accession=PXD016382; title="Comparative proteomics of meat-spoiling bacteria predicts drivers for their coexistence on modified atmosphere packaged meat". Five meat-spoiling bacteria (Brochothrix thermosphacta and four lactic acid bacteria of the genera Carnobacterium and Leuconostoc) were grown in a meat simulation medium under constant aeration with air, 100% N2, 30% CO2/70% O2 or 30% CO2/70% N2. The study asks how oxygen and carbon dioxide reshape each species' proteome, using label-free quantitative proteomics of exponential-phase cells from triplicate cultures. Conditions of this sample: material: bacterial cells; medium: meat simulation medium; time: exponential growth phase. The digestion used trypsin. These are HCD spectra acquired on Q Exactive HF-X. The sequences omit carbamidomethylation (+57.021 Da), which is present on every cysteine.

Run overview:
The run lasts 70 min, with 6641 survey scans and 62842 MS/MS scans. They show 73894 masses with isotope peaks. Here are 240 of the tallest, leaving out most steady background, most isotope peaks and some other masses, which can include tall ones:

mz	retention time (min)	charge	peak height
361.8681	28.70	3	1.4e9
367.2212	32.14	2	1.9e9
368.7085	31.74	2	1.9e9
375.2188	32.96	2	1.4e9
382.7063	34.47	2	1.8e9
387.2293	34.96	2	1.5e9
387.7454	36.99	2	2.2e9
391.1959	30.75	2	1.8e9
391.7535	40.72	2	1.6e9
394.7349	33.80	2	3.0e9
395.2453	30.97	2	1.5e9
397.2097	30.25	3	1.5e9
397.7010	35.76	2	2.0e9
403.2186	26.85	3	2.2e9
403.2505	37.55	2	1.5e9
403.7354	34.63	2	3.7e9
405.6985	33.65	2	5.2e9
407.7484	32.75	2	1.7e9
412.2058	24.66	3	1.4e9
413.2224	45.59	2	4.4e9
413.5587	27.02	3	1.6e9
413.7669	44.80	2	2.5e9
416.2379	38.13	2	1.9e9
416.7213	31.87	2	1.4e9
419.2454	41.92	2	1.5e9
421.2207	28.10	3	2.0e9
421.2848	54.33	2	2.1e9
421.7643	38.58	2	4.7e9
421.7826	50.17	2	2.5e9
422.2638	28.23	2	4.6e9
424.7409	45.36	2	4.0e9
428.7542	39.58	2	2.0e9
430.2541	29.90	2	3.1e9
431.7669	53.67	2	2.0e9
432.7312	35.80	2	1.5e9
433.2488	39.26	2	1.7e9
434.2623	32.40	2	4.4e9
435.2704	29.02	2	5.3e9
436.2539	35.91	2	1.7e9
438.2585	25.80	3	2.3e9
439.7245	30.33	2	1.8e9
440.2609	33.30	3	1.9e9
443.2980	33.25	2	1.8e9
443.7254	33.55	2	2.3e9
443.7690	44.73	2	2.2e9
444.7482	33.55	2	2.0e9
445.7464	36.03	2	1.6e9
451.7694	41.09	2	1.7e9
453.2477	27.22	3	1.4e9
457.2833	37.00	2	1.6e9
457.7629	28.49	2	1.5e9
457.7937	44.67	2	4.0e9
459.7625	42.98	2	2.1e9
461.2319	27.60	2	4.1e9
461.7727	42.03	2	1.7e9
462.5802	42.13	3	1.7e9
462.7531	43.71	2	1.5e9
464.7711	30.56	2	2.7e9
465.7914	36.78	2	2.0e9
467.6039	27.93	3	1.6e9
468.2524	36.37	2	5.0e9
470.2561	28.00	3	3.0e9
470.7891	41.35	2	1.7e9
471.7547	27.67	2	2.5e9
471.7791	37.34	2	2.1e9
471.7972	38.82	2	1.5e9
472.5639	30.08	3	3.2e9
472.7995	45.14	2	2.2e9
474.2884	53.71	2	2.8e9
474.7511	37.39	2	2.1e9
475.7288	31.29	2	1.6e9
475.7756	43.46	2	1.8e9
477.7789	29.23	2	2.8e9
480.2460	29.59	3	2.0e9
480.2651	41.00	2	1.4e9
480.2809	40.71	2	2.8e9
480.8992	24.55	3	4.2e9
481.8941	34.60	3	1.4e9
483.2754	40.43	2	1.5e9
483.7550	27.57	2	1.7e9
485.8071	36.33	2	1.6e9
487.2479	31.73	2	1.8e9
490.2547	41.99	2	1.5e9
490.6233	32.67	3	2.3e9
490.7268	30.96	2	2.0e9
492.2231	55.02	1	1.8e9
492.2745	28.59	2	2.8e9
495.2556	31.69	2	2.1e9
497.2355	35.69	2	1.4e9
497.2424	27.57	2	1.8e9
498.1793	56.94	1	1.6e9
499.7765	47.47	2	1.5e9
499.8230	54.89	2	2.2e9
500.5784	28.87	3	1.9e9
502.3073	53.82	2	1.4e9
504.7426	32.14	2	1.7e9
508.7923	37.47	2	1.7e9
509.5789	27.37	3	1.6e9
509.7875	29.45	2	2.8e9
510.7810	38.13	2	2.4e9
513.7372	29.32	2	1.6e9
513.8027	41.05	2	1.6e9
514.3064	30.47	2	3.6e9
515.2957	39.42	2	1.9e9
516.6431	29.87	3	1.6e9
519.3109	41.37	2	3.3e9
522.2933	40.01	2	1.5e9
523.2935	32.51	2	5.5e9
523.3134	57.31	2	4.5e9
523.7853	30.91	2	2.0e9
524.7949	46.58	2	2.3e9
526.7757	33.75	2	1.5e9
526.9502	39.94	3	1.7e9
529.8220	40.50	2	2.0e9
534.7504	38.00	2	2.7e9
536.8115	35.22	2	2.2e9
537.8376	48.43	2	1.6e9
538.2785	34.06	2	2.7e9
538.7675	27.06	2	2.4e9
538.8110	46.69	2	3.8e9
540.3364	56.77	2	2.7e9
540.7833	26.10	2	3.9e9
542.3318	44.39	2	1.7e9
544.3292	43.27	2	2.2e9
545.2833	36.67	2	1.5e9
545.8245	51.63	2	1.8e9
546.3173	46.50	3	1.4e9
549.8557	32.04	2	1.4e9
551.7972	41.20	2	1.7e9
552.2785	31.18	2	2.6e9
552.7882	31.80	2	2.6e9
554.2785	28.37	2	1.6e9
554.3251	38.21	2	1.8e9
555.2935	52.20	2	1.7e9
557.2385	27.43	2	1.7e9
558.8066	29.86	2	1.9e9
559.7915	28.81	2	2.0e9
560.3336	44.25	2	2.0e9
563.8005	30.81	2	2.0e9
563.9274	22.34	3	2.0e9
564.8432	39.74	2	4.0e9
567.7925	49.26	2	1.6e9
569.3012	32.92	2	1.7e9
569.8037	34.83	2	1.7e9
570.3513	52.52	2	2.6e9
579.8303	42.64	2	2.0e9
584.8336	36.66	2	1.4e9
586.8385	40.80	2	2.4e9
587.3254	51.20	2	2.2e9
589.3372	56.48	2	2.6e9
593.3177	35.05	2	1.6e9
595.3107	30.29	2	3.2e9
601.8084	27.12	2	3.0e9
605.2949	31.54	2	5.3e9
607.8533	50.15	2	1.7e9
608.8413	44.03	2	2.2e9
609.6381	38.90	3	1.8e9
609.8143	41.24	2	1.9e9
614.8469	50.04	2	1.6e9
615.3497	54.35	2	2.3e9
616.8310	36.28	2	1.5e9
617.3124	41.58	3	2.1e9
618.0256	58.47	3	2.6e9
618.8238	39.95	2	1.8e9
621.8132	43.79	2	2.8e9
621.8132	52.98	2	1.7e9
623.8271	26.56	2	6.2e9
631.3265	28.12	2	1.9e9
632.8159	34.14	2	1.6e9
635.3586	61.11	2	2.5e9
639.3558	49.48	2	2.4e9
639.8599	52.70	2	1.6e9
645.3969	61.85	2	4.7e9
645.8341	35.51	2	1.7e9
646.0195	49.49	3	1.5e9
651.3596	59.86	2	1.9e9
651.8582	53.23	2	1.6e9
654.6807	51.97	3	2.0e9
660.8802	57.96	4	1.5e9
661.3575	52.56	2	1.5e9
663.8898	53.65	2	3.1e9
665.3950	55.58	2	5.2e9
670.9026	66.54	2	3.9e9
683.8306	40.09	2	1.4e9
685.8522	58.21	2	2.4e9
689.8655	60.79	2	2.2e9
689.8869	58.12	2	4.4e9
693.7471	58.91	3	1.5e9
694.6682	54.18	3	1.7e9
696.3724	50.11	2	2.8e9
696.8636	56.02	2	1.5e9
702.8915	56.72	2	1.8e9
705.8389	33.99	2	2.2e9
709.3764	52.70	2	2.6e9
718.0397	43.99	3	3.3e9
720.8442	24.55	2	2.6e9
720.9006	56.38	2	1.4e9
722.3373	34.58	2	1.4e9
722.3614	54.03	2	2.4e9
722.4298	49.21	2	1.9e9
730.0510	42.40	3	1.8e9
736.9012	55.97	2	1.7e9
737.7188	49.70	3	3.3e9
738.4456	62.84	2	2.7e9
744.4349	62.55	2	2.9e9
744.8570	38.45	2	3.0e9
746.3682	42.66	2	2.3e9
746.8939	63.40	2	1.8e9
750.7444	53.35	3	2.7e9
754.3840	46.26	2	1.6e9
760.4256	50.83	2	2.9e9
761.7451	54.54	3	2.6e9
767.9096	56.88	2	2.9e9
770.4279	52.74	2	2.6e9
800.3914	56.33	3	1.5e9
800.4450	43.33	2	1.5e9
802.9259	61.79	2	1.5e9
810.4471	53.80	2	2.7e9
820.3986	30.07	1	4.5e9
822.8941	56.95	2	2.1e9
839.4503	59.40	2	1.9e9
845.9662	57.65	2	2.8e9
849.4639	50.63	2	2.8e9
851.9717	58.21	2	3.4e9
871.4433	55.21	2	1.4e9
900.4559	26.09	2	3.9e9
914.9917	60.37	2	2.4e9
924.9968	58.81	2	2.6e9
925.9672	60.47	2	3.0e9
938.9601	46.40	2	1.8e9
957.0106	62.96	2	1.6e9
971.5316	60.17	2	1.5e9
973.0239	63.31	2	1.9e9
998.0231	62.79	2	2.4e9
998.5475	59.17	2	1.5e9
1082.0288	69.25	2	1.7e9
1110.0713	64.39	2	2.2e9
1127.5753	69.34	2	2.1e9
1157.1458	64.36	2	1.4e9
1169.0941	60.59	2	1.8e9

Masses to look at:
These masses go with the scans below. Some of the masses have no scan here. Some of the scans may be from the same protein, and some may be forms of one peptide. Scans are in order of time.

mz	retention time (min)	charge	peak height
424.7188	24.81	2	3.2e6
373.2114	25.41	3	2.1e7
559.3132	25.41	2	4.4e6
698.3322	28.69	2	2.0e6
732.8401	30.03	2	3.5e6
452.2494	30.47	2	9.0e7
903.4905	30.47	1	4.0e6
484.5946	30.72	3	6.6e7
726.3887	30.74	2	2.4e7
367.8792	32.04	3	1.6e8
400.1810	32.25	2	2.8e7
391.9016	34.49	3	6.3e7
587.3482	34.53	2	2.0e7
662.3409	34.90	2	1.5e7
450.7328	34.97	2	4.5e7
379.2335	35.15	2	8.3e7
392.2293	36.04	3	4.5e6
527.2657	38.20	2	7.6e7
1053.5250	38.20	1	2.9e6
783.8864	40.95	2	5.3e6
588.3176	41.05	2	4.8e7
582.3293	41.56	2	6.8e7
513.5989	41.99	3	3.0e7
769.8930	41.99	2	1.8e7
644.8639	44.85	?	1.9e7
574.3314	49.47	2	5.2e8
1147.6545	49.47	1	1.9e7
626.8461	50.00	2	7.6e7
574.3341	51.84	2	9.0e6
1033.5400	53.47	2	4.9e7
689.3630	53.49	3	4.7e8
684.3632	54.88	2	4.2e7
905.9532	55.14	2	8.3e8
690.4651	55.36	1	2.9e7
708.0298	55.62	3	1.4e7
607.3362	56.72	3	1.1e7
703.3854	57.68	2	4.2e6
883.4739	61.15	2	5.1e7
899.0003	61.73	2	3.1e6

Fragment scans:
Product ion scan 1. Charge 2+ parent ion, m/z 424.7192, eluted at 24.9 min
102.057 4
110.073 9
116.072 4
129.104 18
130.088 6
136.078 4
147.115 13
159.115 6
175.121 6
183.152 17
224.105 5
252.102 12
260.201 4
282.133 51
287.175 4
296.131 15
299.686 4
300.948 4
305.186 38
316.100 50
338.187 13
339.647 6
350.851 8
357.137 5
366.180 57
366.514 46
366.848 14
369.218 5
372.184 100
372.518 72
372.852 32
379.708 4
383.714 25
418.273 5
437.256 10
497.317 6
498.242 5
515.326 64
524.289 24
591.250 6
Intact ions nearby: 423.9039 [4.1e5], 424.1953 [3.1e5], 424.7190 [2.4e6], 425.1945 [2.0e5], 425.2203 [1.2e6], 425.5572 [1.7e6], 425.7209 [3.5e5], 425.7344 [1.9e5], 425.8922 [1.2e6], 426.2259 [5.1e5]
What it could be:
1. EGM[Oxidation]PIGTK, 99%
Protein: Large ribosomal subunit protein uL5 (rplE, A0AAW9KBD3)
Peak annotations: 102.057: a1; 130.088: y1-NH3; 147.115: y1; 287.175: y3-H2O; 305.186: y3; 316.100: b3-H2O; 418.273: y4; 497.317: y5-H2O; 515.326: y5

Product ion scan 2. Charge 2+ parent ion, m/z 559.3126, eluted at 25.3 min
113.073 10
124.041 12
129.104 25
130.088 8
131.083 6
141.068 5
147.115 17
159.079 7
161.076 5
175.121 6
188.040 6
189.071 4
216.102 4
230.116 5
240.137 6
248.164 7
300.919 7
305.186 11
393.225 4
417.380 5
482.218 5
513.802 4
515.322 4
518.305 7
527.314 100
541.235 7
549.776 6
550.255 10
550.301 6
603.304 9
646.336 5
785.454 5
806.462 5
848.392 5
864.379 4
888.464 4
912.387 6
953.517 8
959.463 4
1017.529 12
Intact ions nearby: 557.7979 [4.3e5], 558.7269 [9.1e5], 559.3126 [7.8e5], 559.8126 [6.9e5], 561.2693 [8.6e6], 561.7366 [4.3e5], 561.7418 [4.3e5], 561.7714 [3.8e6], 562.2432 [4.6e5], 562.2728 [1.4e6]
Compared with scan 1, this peptide measures about 269.19 Da heavier. Shared peaks include scan 1's y1, y3 and y5.
What it could be:
1. LREGM[Oxidation]PIGTK, 90%
Protein: Large ribosomal subunit protein uL5 (rplE, A0AAW9KBD3)
Peak annotations: 129.104: y1-H2O; 130.088: y1-NH3; 147.115: y1; 248.164: y2; 305.186: y3; 515.322: y5; 527.314: precursor-CH4SO++; 603.304: b5; 806.462: b8-CH4SO

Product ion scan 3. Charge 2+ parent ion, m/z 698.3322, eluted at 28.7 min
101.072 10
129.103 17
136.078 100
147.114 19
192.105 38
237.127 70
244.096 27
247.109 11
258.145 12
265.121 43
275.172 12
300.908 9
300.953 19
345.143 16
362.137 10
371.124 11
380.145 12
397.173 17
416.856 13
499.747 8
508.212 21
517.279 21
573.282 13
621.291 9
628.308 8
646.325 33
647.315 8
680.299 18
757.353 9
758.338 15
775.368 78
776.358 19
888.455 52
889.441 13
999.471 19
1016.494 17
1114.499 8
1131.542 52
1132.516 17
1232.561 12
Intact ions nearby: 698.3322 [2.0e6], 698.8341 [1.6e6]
What it could be:
1. YTDQLEENQQK, 99%
Protein: Histidine protein kinase (cbnK, Q46315)
Peak annotations: 101.072: immonium Q; 129.103: y1-H2O; 136.078: immonium Y; 147.114: y1; 237.127: a2; 244.096: internal DQ; 247.109: b2-H2O; 258.145: y2-NH3; 265.121: b2; 275.172: y2; 345.143: internal TDQ; 362.137: b3-H2O; 380.145: b3; 499.747: y8-H2O++; 508.212: b4; 517.279: y4; 621.291: b5; 628.308: y5-H2O; 646.325: y5; 757.353: y6-H2O; 758.338: y6-NH3; 775.368: y6; 888.455: y7; 999.471: y8-NH3; 1016.494: y8; 1114.499: y9-NH3; 1131.542: y9; 1232.561: y10

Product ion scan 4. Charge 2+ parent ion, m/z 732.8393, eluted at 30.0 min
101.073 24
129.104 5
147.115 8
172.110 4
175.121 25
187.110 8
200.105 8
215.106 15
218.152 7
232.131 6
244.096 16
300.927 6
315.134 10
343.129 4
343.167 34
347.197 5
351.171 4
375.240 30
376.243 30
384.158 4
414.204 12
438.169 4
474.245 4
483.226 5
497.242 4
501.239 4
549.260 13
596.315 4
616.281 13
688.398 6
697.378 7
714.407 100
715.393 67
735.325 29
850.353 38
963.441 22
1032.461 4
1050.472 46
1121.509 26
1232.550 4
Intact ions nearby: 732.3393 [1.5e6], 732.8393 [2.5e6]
What it could be: no confident match

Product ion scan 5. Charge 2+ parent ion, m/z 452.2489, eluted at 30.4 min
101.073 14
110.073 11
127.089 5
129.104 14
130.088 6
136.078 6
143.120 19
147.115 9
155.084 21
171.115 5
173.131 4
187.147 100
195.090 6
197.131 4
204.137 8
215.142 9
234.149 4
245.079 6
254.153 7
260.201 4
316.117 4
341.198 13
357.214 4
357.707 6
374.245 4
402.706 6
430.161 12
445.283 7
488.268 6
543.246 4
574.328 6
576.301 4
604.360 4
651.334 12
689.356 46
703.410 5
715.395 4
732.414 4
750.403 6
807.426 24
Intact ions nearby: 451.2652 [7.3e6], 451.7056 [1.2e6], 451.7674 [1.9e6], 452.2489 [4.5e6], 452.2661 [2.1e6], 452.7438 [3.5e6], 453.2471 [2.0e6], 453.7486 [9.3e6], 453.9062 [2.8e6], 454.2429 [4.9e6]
What it could be:
1. TIDEANIK, 99%
Protein: Uncharacterized protein (RAK27_13545, A0AAW9K8W5)
Peak annotations: 129.104: y1-H2O; 130.088: y1-NH3; 147.115: y1; 187.147: a2; 197.131: b2-H2O; 215.142: b2; 245.079: internal DE; 260.201: y2; 316.117: internal DEA; 357.214: y3-NH3; 374.245: y3; 430.161: internal DEAN; 445.283: y4; 574.328: y5; 689.356: y6

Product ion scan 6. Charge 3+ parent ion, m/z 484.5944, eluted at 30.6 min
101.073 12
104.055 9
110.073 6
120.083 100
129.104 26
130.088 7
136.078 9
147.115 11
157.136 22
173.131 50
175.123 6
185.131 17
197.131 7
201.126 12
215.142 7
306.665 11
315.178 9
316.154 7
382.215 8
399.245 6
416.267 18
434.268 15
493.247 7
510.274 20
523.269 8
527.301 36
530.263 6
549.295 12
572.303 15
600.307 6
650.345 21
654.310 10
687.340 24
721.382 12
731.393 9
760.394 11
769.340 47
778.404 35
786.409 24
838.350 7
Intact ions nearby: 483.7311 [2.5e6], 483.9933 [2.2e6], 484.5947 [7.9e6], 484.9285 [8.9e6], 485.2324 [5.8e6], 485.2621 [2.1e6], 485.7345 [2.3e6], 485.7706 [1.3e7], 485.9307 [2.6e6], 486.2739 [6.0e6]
What it could be:
1. KGVNQFGATDTSVK, 99%
Protein: Uncharacterized protein (RAK27_13545, A0AAW9K8W5)
Peak annotations: 101.073: immonium Q; 120.083: immonium F; 129.104: y1-H2O; 130.088: y1-NH3; 147.115: y1; 382.215: b4-NH3; 434.268: y4; 510.274: b5-NH3; 527.301: b5; 549.295: y5; 650.345: y6; 721.382: y7; 731.393: b7; 760.394: y8-H2O; 778.404: y8

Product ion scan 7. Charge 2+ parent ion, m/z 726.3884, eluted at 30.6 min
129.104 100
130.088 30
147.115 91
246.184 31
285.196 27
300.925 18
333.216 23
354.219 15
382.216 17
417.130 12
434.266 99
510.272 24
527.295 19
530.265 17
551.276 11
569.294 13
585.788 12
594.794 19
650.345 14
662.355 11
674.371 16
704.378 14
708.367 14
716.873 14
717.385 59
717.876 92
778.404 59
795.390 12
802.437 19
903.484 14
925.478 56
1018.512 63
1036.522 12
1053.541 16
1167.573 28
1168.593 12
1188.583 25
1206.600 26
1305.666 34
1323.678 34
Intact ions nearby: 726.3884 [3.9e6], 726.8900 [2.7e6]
Same neutral mass as scan 6, at another charge and at about the same time. Recurring here: scan 6's b5, y1, y4, y6 and y8.
What it could be:
1. KGVNQFGATDTSVK, 99%
Protein: Uncharacterized protein (RAK27_13545, A0AAW9K8W5)
Peak annotations: 129.104: y1-H2O; 130.088: y1-NH3; 147.115: y1; 246.184: y2; 285.196: b3; 333.216: y3; 382.216: b4-NH3; 434.266: y4; 510.272: b5-NH3; 527.295: b5; 551.276: b11-H2O++; 594.794: b12-H2O++; 650.345: y6; 674.371: b6; 717.385: precursor-H2O++; 717.876: precursor-NH3++; 778.404: y8; 802.437: b8; 903.484: b9; 925.478: y9; 1018.512: b10; 1036.522: y10-NH3; 1053.541: y10; 1167.573: y11; 1188.583: b12-H2O; 1206.600: b12; 1305.666: b13; 1323.678: y13

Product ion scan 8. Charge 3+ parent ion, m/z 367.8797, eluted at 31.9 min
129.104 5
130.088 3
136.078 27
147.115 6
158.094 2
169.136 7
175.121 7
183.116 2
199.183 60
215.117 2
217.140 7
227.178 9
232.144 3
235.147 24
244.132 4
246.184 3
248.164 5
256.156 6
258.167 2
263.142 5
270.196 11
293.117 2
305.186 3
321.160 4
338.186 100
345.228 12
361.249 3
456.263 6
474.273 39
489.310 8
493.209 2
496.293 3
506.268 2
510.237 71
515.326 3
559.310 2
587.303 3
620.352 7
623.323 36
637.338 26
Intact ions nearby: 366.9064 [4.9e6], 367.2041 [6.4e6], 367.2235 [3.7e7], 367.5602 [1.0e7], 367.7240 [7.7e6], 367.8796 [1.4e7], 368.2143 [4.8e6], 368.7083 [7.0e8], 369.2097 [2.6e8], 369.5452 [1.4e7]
Compared with scan 2, the neutral mass is about 15.99 Da lighter. The peaks in common include that scan's y1, y2, y3 and y5. Shifted by that mass: that scan's b5 to 587.303.
What it could be:
1. LREGMPIGTK, 90%
Protein: Large ribosomal subunit protein uL5 (rplE, A0AAW9KBD3)
Peak annotations: 129.104: y1-H2O; 130.088: y1-NH3; 147.115: y1; 248.164: y2; 258.167: y5++; 270.196: b2; 305.186: y3; 456.263: b4; 515.326: y5; 559.310: a5; 587.303: b5

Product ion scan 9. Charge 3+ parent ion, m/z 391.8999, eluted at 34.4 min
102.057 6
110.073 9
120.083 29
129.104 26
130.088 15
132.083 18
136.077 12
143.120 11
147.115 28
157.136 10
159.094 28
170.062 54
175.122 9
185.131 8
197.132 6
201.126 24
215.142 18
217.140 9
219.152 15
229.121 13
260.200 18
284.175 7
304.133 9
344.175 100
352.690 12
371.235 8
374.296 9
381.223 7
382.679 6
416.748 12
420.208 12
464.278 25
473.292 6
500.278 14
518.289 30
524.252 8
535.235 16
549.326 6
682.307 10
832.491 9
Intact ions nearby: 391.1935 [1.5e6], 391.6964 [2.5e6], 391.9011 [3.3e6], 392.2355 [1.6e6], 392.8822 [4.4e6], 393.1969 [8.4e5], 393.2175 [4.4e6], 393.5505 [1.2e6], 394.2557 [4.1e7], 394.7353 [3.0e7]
What it could be:
1. VEIALNHIHK, 99%
Protein: Sn-glycerol-3-phosphate ABC transporter ATP-binding protein UgpC (ugpC, A0AAW9JZV2)
Peak annotations: 102.057: immonium E; 110.073: immonium H; 129.104: y1-H2O; 130.088: y1-NH3; 147.115: y1; 201.126: a2; 229.121: b2; 284.175: y2; 416.748: y7++; 473.292: y8++; 832.491: y7

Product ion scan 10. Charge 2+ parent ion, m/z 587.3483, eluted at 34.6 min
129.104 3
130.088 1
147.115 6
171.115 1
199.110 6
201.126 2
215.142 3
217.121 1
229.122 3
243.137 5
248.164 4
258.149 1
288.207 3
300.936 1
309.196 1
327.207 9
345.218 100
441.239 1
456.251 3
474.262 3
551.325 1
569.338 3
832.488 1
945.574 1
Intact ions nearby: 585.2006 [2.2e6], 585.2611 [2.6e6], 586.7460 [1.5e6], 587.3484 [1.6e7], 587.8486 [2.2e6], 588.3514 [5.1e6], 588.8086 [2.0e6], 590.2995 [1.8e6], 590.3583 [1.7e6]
The same neutral mass as scan 9, at another charge and at about the same time. Recurring here: that scan's b2, y1 and y7.
What it could be:
1. VEIALNHIHK, 90%
Protein: Sn-glycerol-3-phosphate ABC transporter ATP-binding protein UgpC (ugpC, A0AAW9JZV2)
Peak annotations: 130.088: y1-NH3; 147.115: y1; 201.126: a2; 229.122: b2; 832.488: y7; 945.574: y8

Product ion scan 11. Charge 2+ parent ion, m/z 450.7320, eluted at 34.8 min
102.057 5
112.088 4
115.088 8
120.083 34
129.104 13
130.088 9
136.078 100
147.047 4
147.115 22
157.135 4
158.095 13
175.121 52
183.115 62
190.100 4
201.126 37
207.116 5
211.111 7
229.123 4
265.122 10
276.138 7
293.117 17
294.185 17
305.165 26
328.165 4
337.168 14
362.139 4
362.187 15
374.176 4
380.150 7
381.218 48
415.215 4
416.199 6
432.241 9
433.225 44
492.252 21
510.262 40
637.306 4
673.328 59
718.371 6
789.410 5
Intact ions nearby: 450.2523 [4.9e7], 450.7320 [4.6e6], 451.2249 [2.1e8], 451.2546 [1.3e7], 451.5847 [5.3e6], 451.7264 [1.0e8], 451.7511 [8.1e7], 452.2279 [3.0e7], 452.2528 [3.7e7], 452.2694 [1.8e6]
What it could be:
1. AAYETAFK, 90%
Protein: Uncharacterized protein (RAK27_13545, A0AAW9K8W5)
Peak annotations: 115.088: a2; 120.083: immonium F; 130.088: y1-NH3; 136.078: immonium Y; 147.115: y1; 294.185: y2; 415.215: y7++

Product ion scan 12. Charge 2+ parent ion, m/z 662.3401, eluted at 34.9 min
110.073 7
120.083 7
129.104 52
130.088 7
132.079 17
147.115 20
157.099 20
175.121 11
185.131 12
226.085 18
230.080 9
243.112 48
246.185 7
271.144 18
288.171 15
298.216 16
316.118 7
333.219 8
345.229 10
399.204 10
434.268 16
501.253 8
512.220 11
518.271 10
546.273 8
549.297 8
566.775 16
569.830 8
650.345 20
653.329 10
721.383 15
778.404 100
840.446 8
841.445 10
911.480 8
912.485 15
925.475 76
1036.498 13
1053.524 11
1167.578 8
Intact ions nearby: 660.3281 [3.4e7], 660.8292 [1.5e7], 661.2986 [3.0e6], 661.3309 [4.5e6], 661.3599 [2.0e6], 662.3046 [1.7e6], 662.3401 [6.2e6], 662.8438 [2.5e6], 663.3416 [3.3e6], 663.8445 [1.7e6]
Compared with scan 6, this peptide measures about 128.10 Da lighter. Recurring here: scan 6's y1, y4, y5, y6, y7 and y8. Moved by the same mass: scan 6's b5 to 399.204 (b4 here).
What it could be:
1. GVNQFGATDTSVK, 99%
Protein: Uncharacterized protein (RAK27_13545, A0AAW9K8W5)
Peak annotations: 120.083: immonium F; 129.104: a2; 130.088: y1-NH3; 147.115: y1; 157.099: b2; 243.112: internal NQ; 246.185: y2; 271.144: b3; 333.219: y3; 399.204: b4; 434.268: y4; 518.271: y10-H2O++; 546.273: b5; 549.297: y5; 650.345: y6; 653.329: precursor-H2O++; 721.383: y7; 778.404: y8; 925.475: y9; 1167.578: y11

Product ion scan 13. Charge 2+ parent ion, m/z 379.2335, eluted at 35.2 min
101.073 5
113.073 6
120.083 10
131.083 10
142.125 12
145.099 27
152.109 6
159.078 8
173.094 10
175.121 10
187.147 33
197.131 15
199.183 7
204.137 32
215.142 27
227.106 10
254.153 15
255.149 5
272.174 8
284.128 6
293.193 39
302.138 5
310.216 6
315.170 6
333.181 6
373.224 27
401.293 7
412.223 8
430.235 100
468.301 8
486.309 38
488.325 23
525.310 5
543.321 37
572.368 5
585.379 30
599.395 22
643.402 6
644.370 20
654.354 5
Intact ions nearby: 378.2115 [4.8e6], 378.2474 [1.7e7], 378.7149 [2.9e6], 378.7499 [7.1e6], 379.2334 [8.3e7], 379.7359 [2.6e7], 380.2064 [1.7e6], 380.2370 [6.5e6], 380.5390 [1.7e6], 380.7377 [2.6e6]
What it could be:
1. LTIPEGK, 90%
Protein: Sn-glycerol-3-phosphate ABC transporter ATP-binding protein UgpC (ugpC, A0AAW9JZV2)
Peak annotations: 187.147: a2; 197.131: b2-H2O; 204.137: y2; 215.142: b2; 227.106: internal PE; 284.128: internal PEG; 310.216: b3-H2O; 315.170: y3-H2O; 333.181: y3; 412.223: y4-H2O; 430.235: y4; 525.310: y5-H2O; 543.321: y5; 644.370: y6

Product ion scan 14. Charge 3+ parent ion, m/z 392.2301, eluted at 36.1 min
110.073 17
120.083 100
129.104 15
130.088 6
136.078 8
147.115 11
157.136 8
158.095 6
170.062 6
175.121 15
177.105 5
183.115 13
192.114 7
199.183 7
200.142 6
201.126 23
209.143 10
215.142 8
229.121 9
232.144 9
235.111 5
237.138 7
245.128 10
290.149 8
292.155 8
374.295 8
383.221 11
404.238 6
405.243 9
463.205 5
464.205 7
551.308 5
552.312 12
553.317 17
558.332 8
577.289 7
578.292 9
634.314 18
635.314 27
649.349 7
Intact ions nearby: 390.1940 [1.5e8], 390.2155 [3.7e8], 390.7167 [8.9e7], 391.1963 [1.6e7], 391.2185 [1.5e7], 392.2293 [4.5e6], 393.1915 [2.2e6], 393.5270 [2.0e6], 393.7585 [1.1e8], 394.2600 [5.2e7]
What it could be: no peptide assigned

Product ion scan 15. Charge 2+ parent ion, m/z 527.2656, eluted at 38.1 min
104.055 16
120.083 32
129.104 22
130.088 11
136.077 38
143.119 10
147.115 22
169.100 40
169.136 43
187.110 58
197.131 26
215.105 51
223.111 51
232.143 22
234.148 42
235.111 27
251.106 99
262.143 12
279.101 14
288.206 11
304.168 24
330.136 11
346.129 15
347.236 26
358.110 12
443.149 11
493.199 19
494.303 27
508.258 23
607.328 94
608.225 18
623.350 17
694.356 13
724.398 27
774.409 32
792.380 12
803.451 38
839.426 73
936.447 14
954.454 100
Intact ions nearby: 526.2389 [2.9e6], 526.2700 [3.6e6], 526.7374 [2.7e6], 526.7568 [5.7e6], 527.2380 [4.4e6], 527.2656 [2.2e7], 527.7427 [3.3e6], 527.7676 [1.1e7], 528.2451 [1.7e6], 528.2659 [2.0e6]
What it could be:
1. VDDTEFISK, 99%
Protein: Sn-glycerol-3-phosphate ABC transporter ATP-binding protein UgpC (ugpC, A0AAW9JZV2)
Peak annotations: 120.083: immonium F; 129.104: y1-H2O; 130.088: y1-NH3; 147.115: y1; 187.110: a2; 215.105: b2; 234.148: y2; 330.136: b3; 346.129: internal DTE; 347.236: y3; 493.199: internal DTEF; 494.303: y4; 623.350: y5; 724.398: y6; 839.426: y7; 936.447: y8-H2O; 954.454: y8

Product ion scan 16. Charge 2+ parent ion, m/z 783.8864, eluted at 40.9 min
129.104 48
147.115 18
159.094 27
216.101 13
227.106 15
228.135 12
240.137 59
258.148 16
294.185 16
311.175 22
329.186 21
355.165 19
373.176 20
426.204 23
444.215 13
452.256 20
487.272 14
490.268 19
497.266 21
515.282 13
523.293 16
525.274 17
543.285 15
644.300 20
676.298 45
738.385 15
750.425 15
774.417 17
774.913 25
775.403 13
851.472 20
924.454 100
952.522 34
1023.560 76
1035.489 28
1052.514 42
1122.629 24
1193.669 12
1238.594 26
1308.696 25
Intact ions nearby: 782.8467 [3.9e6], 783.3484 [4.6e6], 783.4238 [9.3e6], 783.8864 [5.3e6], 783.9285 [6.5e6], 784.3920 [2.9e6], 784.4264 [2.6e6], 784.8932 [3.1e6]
What it could be:
1. IGGTWQGENTAGTFK, 90%
Protein: Uncharacterized protein (RAK27_13545, A0AAW9K8W5)
Peak annotations: 129.104: y1-H2O; 147.115: y1; 159.094: immonium W; 216.101: internal GGT; 228.135: b3; 294.185: y2; 311.175: b4-H2O; 329.186: b4; 452.256: y4; 523.293: y5; 738.385: y7; 924.454: y9; 1035.489: y10-NH3; 1052.514: y10; 1238.594: y11
Another precursor seems to contribute: EKDAVATTFLNQTK (2+, m/z 783.43): 258.148: b2; 373.176: b3; 444.215: b4; 490.268: y4; 543.285: b5; 750.425: y6; 851.472: y7; 952.522: y8; 1023.560: y9; 1122.629: y10; 1193.669: y11; 1308.696: y12

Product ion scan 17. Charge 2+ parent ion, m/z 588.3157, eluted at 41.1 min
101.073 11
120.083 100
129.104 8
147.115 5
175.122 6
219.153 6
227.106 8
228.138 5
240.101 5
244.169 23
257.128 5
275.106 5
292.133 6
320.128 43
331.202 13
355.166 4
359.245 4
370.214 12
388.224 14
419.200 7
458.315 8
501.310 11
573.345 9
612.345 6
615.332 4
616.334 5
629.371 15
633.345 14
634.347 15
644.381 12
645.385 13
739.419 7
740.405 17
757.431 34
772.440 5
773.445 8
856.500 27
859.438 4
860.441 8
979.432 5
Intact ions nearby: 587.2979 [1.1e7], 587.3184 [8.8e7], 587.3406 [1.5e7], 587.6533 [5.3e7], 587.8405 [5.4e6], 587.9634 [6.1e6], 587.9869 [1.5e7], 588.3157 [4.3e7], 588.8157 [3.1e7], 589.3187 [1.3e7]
What it could be:
1. DGFVQQIGSPK, 99%
Protein: Sn-glycerol-3-phosphate ABC transporter ATP-binding protein UgpC (ugpC, A0AAW9JZV2)
Peak annotations: 101.073: immonium Q; 120.083: immonium F; 129.104: y1-H2O; 147.115: y1; 228.138: internal VQ; 244.169: y2; 257.128: internal QQ; 292.133: a3; 320.128: b3; 331.202: y3; 370.214: y4-H2O; 388.224: y4; 419.200: b4; 501.310: y5; 612.345: y6-NH3; 629.371: y6; 739.419: y7-H2O; 740.405: y7-NH3; 757.431: y7; 856.500: y8
Another precursor seems to contribute: FRDLTPEQQADVIAR (3+, m/z 586.98): 175.122: y1; 359.245: y3; 458.315: y4; 573.345: y5; 633.345: b5; 644.381: y6; 772.440: y7; 859.438: b7

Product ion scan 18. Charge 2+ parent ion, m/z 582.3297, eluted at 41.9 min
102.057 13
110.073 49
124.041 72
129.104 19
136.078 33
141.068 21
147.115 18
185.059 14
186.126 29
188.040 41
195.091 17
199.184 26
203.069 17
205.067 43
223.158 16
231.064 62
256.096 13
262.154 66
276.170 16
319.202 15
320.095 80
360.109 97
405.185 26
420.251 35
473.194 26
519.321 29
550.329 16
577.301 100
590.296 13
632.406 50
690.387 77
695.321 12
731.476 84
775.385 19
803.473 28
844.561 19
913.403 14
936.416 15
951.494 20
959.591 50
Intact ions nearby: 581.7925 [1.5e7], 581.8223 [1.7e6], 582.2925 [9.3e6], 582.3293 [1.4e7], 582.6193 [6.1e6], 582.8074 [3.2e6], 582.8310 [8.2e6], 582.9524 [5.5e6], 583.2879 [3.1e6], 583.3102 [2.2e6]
What it could be:
1. GM[Oxidation]DIVIVTTAK, 99%
Protein: Large ribosomal subunit protein uL5 (rplE, A0AAW9KBD3)
Peak annotations: 129.104: y1-H2O; 141.068: b2-CH4SO; 147.115: y1; 205.067: b2; 256.096: b3-CH4SO; 319.202: y3; 320.095: b3; 420.251: y4; 519.321: y5; 550.329: precursor-CH4SO++; 632.406: y6; 731.476: y7; 844.561: y8; 959.591: y9
Another precursor seems to contribute: DDELITVDSR (2+, m/z 581.79): 231.064: b2; 262.154: y2; 360.109: b3; 473.194: b4; 577.301: y5; 690.387: y6; 803.473: y7

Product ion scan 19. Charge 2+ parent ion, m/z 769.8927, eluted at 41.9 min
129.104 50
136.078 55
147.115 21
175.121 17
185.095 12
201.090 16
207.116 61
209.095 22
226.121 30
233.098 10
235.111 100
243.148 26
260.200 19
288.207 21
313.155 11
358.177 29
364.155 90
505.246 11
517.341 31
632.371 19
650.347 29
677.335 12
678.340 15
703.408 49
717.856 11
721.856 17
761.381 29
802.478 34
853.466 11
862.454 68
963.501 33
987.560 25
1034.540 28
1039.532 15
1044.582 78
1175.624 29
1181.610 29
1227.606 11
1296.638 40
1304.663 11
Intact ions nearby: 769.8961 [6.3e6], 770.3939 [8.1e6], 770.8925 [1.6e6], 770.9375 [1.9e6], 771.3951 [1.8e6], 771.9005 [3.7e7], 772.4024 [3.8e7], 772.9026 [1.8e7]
What it could be:
1. NKDFATPEVNFTR, 99%
Protein: Uncharacterized protein (RAK27_13545, A0AAW9K8W5)
Peak annotations: 175.121: y1; 226.121: b2-NH3; 243.148: b2; 358.177: b3; 505.246: b4; 677.335: b6; 761.381: precursor-NH3++; 862.454: y7; 963.501: y8; 1034.540: y9; 1181.610: y10; 1296.638: y11

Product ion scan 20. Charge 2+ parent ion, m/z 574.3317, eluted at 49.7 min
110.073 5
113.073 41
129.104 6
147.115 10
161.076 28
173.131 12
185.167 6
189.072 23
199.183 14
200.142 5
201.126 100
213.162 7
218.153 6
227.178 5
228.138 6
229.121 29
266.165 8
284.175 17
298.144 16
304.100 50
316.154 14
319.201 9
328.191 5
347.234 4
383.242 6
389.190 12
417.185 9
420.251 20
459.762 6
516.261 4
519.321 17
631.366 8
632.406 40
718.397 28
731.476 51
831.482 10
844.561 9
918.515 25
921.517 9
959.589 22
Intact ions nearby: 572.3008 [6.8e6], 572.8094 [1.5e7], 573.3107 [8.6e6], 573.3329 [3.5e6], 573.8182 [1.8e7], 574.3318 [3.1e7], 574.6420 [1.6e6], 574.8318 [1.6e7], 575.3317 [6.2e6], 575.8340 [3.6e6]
Relative to scan 18, this peptide measures about 16.00 Da lighter. The peaks in common include scan 18's y1, y3, y4, y5, y6, y7, y8 and y9. Shifted by that mass: scan 18's b2 to 189.072, b3 to 304.100.
What it could be:
1. GMDIVIVTTAK, 99%
Protein: Large ribosomal subunit protein uL5 (rplE, A0AAW9KBD3)
Peak annotations: 129.104: y1-H2O; 147.115: y1; 161.076: a2; 185.167: internal IV-CO; 189.072: b2; 200.142: y2-H2O; 201.126: y2-NH3; 213.162: internal IV; 218.153: y2; 229.121: internal DI; 304.100: b3; 319.201: y3; 328.191: internal DIV; 389.190: a4; 417.185: b4; 420.251: y4; 519.321: y5; 632.406: y6; 731.476: y7; 844.561: y8; 959.589: y9

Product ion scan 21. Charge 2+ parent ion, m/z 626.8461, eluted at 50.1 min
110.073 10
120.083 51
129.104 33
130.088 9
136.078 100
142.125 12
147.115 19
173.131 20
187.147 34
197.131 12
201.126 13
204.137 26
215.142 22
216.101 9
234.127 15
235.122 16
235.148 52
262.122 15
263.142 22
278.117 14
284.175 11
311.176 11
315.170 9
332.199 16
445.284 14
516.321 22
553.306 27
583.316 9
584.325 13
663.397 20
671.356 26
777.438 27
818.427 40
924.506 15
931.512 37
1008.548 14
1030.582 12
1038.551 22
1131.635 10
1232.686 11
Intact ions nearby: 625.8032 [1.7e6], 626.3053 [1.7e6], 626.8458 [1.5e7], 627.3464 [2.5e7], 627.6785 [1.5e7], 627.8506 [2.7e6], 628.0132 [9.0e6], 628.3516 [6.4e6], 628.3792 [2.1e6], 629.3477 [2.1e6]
What it could be:
1. LTNFNFALQGK, 99%
Protein: Uncharacterized protein (RAK27_13545, A0AAW9K8W5)
Peak annotations: 120.083: immonium F; 129.104: y1-H2O; 130.088: y1-NH3; 147.115: y1; 187.147: a2; 197.131: b2-H2O; 204.137: y2; 215.142: b2; 311.176: b3-H2O; 315.170: y3-NH3; 332.199: y3; 445.284: y4; 516.321: y5; 663.397: y6; 777.438: y7; 924.506: y8; 1038.551: y9
Another precursor seems to contribute: VYSLGQTTVIFSGAATHK (3+, m/z 627.35): 263.142: b2; 284.175: y2; 584.325: y6; 671.356: y7; 818.427: y8; 931.512: y9; 1030.582: y10; 1131.635: y11; 1232.686: y12

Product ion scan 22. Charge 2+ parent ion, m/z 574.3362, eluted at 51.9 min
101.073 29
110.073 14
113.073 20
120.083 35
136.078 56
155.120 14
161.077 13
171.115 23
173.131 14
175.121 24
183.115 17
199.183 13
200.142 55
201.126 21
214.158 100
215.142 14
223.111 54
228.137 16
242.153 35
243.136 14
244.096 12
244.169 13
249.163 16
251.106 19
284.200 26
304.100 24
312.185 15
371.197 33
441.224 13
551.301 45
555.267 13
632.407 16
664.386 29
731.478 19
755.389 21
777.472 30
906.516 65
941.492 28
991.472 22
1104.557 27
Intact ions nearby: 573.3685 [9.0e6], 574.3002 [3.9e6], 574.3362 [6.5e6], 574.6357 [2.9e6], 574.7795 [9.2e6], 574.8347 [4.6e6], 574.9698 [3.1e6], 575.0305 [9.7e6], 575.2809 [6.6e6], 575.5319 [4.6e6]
The same precursor as scan 20, but 2 min later. The peaks in common include scan 20's b3, y6 and y7.
What it could be:
1. GMDIVIVTTAK, 90%
Protein: Large ribosomal subunit protein uL5 (rplE, A0AAW9KBD3)
Peak annotations: 161.077: a2; 201.126: y2-NH3; 304.100: b3; 632.407: y6; 731.478: y7

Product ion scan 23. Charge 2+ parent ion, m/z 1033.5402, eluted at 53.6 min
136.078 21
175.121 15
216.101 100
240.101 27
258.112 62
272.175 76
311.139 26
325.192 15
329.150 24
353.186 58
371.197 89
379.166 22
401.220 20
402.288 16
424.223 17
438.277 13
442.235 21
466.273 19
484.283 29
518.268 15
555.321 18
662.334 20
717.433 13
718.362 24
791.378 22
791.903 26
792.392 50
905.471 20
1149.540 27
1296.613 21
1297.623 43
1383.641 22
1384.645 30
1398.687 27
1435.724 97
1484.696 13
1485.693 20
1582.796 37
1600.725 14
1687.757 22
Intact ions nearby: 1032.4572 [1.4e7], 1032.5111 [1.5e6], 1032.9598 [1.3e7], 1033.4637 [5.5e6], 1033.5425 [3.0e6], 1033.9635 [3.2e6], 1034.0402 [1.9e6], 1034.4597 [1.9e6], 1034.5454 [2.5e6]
What it could be:
1. EQLIFPEVDYDTVDKVR, 90%
Protein: Large ribosomal subunit protein uL5 (rplE, A0AAW9KBD3)
Peak annotations: 136.078: immonium Y; 175.121: y1; 240.101: b2-H2O; 258.112: b2; 353.186: b3-H2O; 371.197: b3; 402.288: y3; 466.273: b4-H2O; 484.283: b4; 717.433: y6; 718.362: y12++; 791.903: y13++; 1435.724: y12; 1582.796: y13

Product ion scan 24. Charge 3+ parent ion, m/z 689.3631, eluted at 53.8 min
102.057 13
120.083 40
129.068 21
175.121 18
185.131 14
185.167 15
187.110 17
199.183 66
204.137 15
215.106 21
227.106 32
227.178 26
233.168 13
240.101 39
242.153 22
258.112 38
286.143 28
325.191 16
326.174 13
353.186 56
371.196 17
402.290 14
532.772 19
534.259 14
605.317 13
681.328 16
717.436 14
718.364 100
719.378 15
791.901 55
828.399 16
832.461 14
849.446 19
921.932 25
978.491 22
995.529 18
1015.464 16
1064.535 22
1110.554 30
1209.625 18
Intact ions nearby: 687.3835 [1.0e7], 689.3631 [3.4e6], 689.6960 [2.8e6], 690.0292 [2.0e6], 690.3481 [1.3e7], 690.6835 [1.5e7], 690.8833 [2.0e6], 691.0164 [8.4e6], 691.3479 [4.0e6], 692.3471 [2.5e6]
The same neutral mass as scan 23, in a different charge state and at about the same time. Recurring here: scan 23's b2, b3, y1, y3, y6, y12++ and y13++.
What it could be:
1. EQLIFPEVDYDTVDKVR, 99%
Protein: Large ribosomal subunit protein uL5 (rplE, A0AAW9KBD3)
Peak annotations: 102.057: a1; 120.083: immonium F; 175.121: y1; 187.110: internal VD-CO; 199.183: internal LI-CO; 215.106: internal VD; 227.106: internal PE; 227.178: internal LI; 240.101: b2-H2O; 242.153: internal QL; 258.112: b2; 326.174: internal PEV; 353.186: b3-H2O; 371.196: b3; 402.290: y3; 605.317: y10++; 717.436: y6; 718.364: y12++; 791.901: y13++; 832.461: y7; 978.491: y8-NH3; 995.529: y8; 1110.554: y9; 1209.625: y10

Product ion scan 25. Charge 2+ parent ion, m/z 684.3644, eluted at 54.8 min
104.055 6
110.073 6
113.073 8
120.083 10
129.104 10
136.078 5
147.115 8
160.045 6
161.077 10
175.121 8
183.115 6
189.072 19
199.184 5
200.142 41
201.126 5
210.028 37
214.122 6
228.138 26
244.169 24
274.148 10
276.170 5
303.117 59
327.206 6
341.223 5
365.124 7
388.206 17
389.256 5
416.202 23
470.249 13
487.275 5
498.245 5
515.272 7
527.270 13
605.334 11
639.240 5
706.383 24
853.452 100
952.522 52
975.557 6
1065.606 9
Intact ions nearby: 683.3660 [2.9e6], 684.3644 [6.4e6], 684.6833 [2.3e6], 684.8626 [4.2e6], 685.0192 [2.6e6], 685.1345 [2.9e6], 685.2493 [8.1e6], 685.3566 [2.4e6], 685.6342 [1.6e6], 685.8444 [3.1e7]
What it could be:
1. GMNLVFTSELTR, 99%
Protein: Uncharacterized protein (RAK27_13545, A0AAW9K8W5)
Peak annotations: 104.055: immonium M; 120.083: immonium F; 161.077: a2; 175.121: y1; 189.072: b2; 200.142: internal NL-CO; 228.138: internal NL; 276.170: y2; 303.117: b3; 327.206: internal NLV; 388.206: a4; 389.256: y3; 416.202: b4; 487.275: a5; 498.245: b5-NH3; 515.272: b5; 605.334: y5; 706.383: y6; 853.452: y7; 952.522: y8; 1065.606: y9

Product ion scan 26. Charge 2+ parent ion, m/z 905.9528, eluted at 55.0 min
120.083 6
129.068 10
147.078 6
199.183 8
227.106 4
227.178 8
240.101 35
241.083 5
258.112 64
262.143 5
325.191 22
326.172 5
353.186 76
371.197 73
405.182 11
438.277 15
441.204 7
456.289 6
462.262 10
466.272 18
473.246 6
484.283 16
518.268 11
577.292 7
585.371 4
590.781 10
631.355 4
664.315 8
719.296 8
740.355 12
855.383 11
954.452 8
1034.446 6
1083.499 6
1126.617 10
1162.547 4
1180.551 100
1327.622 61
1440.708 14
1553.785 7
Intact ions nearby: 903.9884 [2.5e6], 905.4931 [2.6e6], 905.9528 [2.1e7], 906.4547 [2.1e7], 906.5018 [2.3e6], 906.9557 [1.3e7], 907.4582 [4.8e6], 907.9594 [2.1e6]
Against scan 23, this peptide measures about 255.17 Da lighter. The peaks in common include that scan's b2, b3 and b4. Shifted by that mass, divided by the ion's charge: that scan's y6 to 462.262 (y4 here), y12 to 1180.551 (y10 here), y12++ to 590.781 (y10++ here), y13 to 1327.622 (y11 here), y13++ to 664.315 (y11++ here).
What it could be:
1. EQLIFPEVDYDTVDK, 99%
Protein: Large ribosomal subunit protein uL5 (rplE, A0AAW9KBD3)
Peak annotations: 120.083: immonium F; 199.183: internal LI-CO; 227.106: internal PE; 227.178: internal LI; 240.101: b2-H2O; 241.083: b2-NH3; 258.112: b2; 262.143: y2; 353.186: b3-H2O; 371.197: b3; 441.204: internal PEVD; 456.289: a4; 462.262: y4; 466.272: b4-H2O; 473.246: internal FPEV; 484.283: b4; 577.292: y5; 590.781: y10++; 631.355: b5; 664.315: y11++; 719.296: internal PEVDYD; 740.355: y6; 855.383: y7; 954.452: y8; 1083.499: y9; 1162.547: y10-H2O; 1180.551: y10; 1327.622: y11; 1440.708: y12; 1553.785: y13

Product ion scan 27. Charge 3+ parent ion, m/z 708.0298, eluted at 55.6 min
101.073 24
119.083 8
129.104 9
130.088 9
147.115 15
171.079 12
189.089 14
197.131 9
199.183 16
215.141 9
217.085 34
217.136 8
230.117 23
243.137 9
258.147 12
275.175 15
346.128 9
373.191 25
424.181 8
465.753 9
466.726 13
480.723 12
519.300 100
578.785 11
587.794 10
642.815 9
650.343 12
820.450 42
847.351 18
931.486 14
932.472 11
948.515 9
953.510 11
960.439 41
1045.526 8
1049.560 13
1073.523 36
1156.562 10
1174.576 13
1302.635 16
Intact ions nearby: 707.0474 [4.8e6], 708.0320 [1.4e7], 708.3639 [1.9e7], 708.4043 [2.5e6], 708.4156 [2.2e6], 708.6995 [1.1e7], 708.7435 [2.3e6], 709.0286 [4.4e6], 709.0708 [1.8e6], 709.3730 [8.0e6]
What it could be:
1. TDEESRELLTQLGMPFQK, 99%
Protein: Large ribosomal subunit protein uL5 (rplE, A0AAW9KBD3)
Peak annotations: 101.073: immonium Q; 129.104: y1-H2O; 130.088: y1-NH3; 147.115: y1; 189.089: a2; 197.131: internal LT-H2O; 215.141: internal LT; 217.085: b2; 230.117: internal TQ; 243.137: internal EL; 258.147: y2-NH3; 275.175: y2; 346.128: b3; 373.191: internal ESR; 424.181: b7++; 480.723: b8++; 519.300: y4; 578.785: b10-H2O++; 587.794: b10++; 642.815: b11-H2O++; 650.343: y5; 820.450: y7; 847.351: b7; 931.486: y8-NH3; 948.515: y8; 953.510: y16++; 960.439: b8; 1045.526: a9; 1049.560: y9; 1073.523: b9; 1156.562: b10-H2O; 1174.576: b10; 1302.635: b11

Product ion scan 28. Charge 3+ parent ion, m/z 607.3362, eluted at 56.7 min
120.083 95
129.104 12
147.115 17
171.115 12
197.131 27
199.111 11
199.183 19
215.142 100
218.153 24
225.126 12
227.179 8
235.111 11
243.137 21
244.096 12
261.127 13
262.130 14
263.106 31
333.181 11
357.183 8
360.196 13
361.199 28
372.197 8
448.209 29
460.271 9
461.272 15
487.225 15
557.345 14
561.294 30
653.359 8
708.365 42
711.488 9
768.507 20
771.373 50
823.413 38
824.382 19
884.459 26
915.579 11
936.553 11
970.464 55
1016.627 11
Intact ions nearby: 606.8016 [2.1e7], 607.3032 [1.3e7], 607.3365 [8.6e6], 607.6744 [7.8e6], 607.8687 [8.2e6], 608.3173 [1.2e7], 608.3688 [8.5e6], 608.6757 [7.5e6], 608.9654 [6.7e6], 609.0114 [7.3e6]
What it could be:
1. RVEEAGEILGLTEYLK, 90%
Protein: Sn-glycerol-3-phosphate ABC transporter ATP-binding protein UgpC (ugpC, A0AAW9JZV2)
Peak annotations: 120.083: b2-NH3++; 129.104: y1-H2O; 147.115: y1; 460.271: y8-NH3++; 653.359: y5; 771.373: b7; 884.459: b8; 936.553: y8
Another precursor seems to contribute: TPTFGPIGLIAK (2+, m/z 607.87): 199.111: b2; 218.153: y2; 711.488: y7; 768.507: y8; 915.579: y9; 1016.627: y10

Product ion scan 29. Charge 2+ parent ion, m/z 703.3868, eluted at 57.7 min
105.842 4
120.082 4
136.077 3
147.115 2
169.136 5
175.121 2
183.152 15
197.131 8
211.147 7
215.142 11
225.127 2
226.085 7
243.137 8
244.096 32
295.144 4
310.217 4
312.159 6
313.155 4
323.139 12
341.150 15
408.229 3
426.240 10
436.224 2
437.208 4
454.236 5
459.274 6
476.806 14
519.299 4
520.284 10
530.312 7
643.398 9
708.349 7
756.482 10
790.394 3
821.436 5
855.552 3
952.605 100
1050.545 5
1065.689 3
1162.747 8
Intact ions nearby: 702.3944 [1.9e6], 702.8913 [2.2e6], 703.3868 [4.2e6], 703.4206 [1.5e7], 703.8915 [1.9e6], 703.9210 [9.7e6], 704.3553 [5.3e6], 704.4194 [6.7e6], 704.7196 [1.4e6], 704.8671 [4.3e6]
What it could be:
1. ELLTQLGMPFQ[Deamidated]K, 80%
Protein: Large ribosomal subunit protein uL5 (rplE, A0AAW9KBD3), if the peptide is right
Peak annotations: 120.082: immonium F; 147.115: y1; 215.142: a2; 225.127: b2-H2O; 243.137: b2; 520.284: y4; 708.349: y6; 821.436: y7; 1050.545: y9

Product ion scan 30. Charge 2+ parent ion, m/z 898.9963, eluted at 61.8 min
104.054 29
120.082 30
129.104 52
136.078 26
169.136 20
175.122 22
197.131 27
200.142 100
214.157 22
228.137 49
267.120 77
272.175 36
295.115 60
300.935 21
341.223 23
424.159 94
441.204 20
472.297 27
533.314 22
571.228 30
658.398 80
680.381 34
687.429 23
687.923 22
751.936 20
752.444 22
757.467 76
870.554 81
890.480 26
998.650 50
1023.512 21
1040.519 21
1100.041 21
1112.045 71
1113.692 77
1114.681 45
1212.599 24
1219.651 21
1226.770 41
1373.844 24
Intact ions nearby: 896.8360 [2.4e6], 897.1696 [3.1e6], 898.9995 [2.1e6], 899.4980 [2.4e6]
What it could be:
1. MYEFLDKLVSVSLPR, 99%
Protein: Large ribosomal subunit protein uL5 (rplE, A0AAW9KBD3)
Peak annotations: 104.054: immonium M; 120.082: immonium F; 136.078: immonium Y; 175.122: y1; 267.120: a2; 272.175: y2; 295.115: b2; 424.159: b3; 472.297: y4; 571.228: b4; 658.398: y6; 751.936: y13++; 757.467: y7; 870.554: y8; 890.480: precursor-NH3++; 998.650: y9; 1040.519: b8; 1226.770: y11; 1373.844: y12

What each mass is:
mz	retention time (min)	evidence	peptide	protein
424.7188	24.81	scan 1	EGM[Oxidation]PIGTK	rplE
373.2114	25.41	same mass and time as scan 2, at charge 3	LREGM[Oxidation]PIGTK	rplE
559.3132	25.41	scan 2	LREGM[Oxidation]PIGTK	rplE
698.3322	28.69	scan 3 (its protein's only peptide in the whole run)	YTDQLEENQQK	cbnK (rests on one peptide)
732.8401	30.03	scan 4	not assigned	-
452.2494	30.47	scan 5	TIDEANIK	Uncharacterized protein (A0AAW9K8W5)
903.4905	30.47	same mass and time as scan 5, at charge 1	TIDEANIK	Uncharacterized protein (A0AAW9K8W5)
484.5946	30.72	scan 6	KGVNQFGATDTSVK	Uncharacterized protein (A0AAW9K8W5)
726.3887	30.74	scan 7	KGVNQFGATDTSVK	Uncharacterized protein (A0AAW9K8W5)
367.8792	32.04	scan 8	LREGMPIGTK	rplE
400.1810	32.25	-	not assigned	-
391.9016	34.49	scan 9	VEIALNHIHK	ugpC
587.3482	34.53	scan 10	VEIALNHIHK	ugpC
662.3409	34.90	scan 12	GVNQFGATDTSVK	Uncharacterized protein (A0AAW9K8W5)
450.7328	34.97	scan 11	AAYETAFK	Uncharacterized protein (A0AAW9K8W5)
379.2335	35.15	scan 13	LTIPEGK	ugpC
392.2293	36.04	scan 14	not assigned	-
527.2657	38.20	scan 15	VDDTEFISK	ugpC
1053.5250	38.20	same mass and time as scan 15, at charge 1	VDDTEFISK	ugpC
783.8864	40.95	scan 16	IGGTWQGENTAGTFK	Uncharacterized protein (A0AAW9K8W5)
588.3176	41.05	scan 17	DGFVQQIGSPK	ugpC
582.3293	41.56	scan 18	GM[Oxidation]DIVIVTTAK	rplE
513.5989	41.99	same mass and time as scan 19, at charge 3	NKDFATPEVNFTR	Uncharacterized protein (A0AAW9K8W5)
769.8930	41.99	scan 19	NKDFATPEVNFTR	Uncharacterized protein (A0AAW9K8W5)
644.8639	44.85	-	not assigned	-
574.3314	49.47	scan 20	GMDIVIVTTAK	rplE
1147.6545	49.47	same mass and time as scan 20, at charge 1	GMDIVIVTTAK	rplE
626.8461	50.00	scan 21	LTNFNFALQGK	Uncharacterized protein (A0AAW9K8W5)
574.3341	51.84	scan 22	GMDIVIVTTAK	rplE
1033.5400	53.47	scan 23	EQLIFPEVDYDTVDKVR	rplE
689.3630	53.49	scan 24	EQLIFPEVDYDTVDKVR	rplE
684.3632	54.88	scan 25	GMNLVFTSELTR	Uncharacterized protein (A0AAW9K8W5)
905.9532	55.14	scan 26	EQLIFPEVDYDTVDK	rplE
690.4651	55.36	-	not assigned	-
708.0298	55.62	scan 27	TDEESRELLTQLGMPFQK	rplE
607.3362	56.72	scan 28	RVEEAGEILGLTEYLK	ugpC
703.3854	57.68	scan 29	ELLTQLGMPFQ[Deamidated]K (uncertain)	rplE, if the peptide is right
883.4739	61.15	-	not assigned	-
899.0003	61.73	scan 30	MYEFLDKLVSVSLPR	rplE

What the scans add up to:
- Scans 1, 2, 8, 18, 20, 22, 23, 24, 26, 27 and 30: 7 peptides of Large ribosomal subunit protein uL5 (rplE, A0AAW9KBD3). These scans cover residues 79-88, 96-110 and 134-179 of its 179 residues. Scan 29 may belong here too.
- Scans 5, 6, 7, 11, 12, 16, 19, 21 and 25: 8 peptides of Uncharacterized protein (RAK27_13545, A0AAW9K8W5). These scans cover residues 177-191, 211-236, 243-250, 276-283, 295-305 and 311-323 of its 324 residues.
- Scans 9, 10, 13, 15, 17 and 28: 5 peptides of Sn-glycerol-3-phosphate ABC transporter ATP-binding protein UgpC (ugpC, A0AAW9JZV2). These scans cover residues 2-11, 115-130, 211-221, 261-267 and 325-333 of its 368 residues.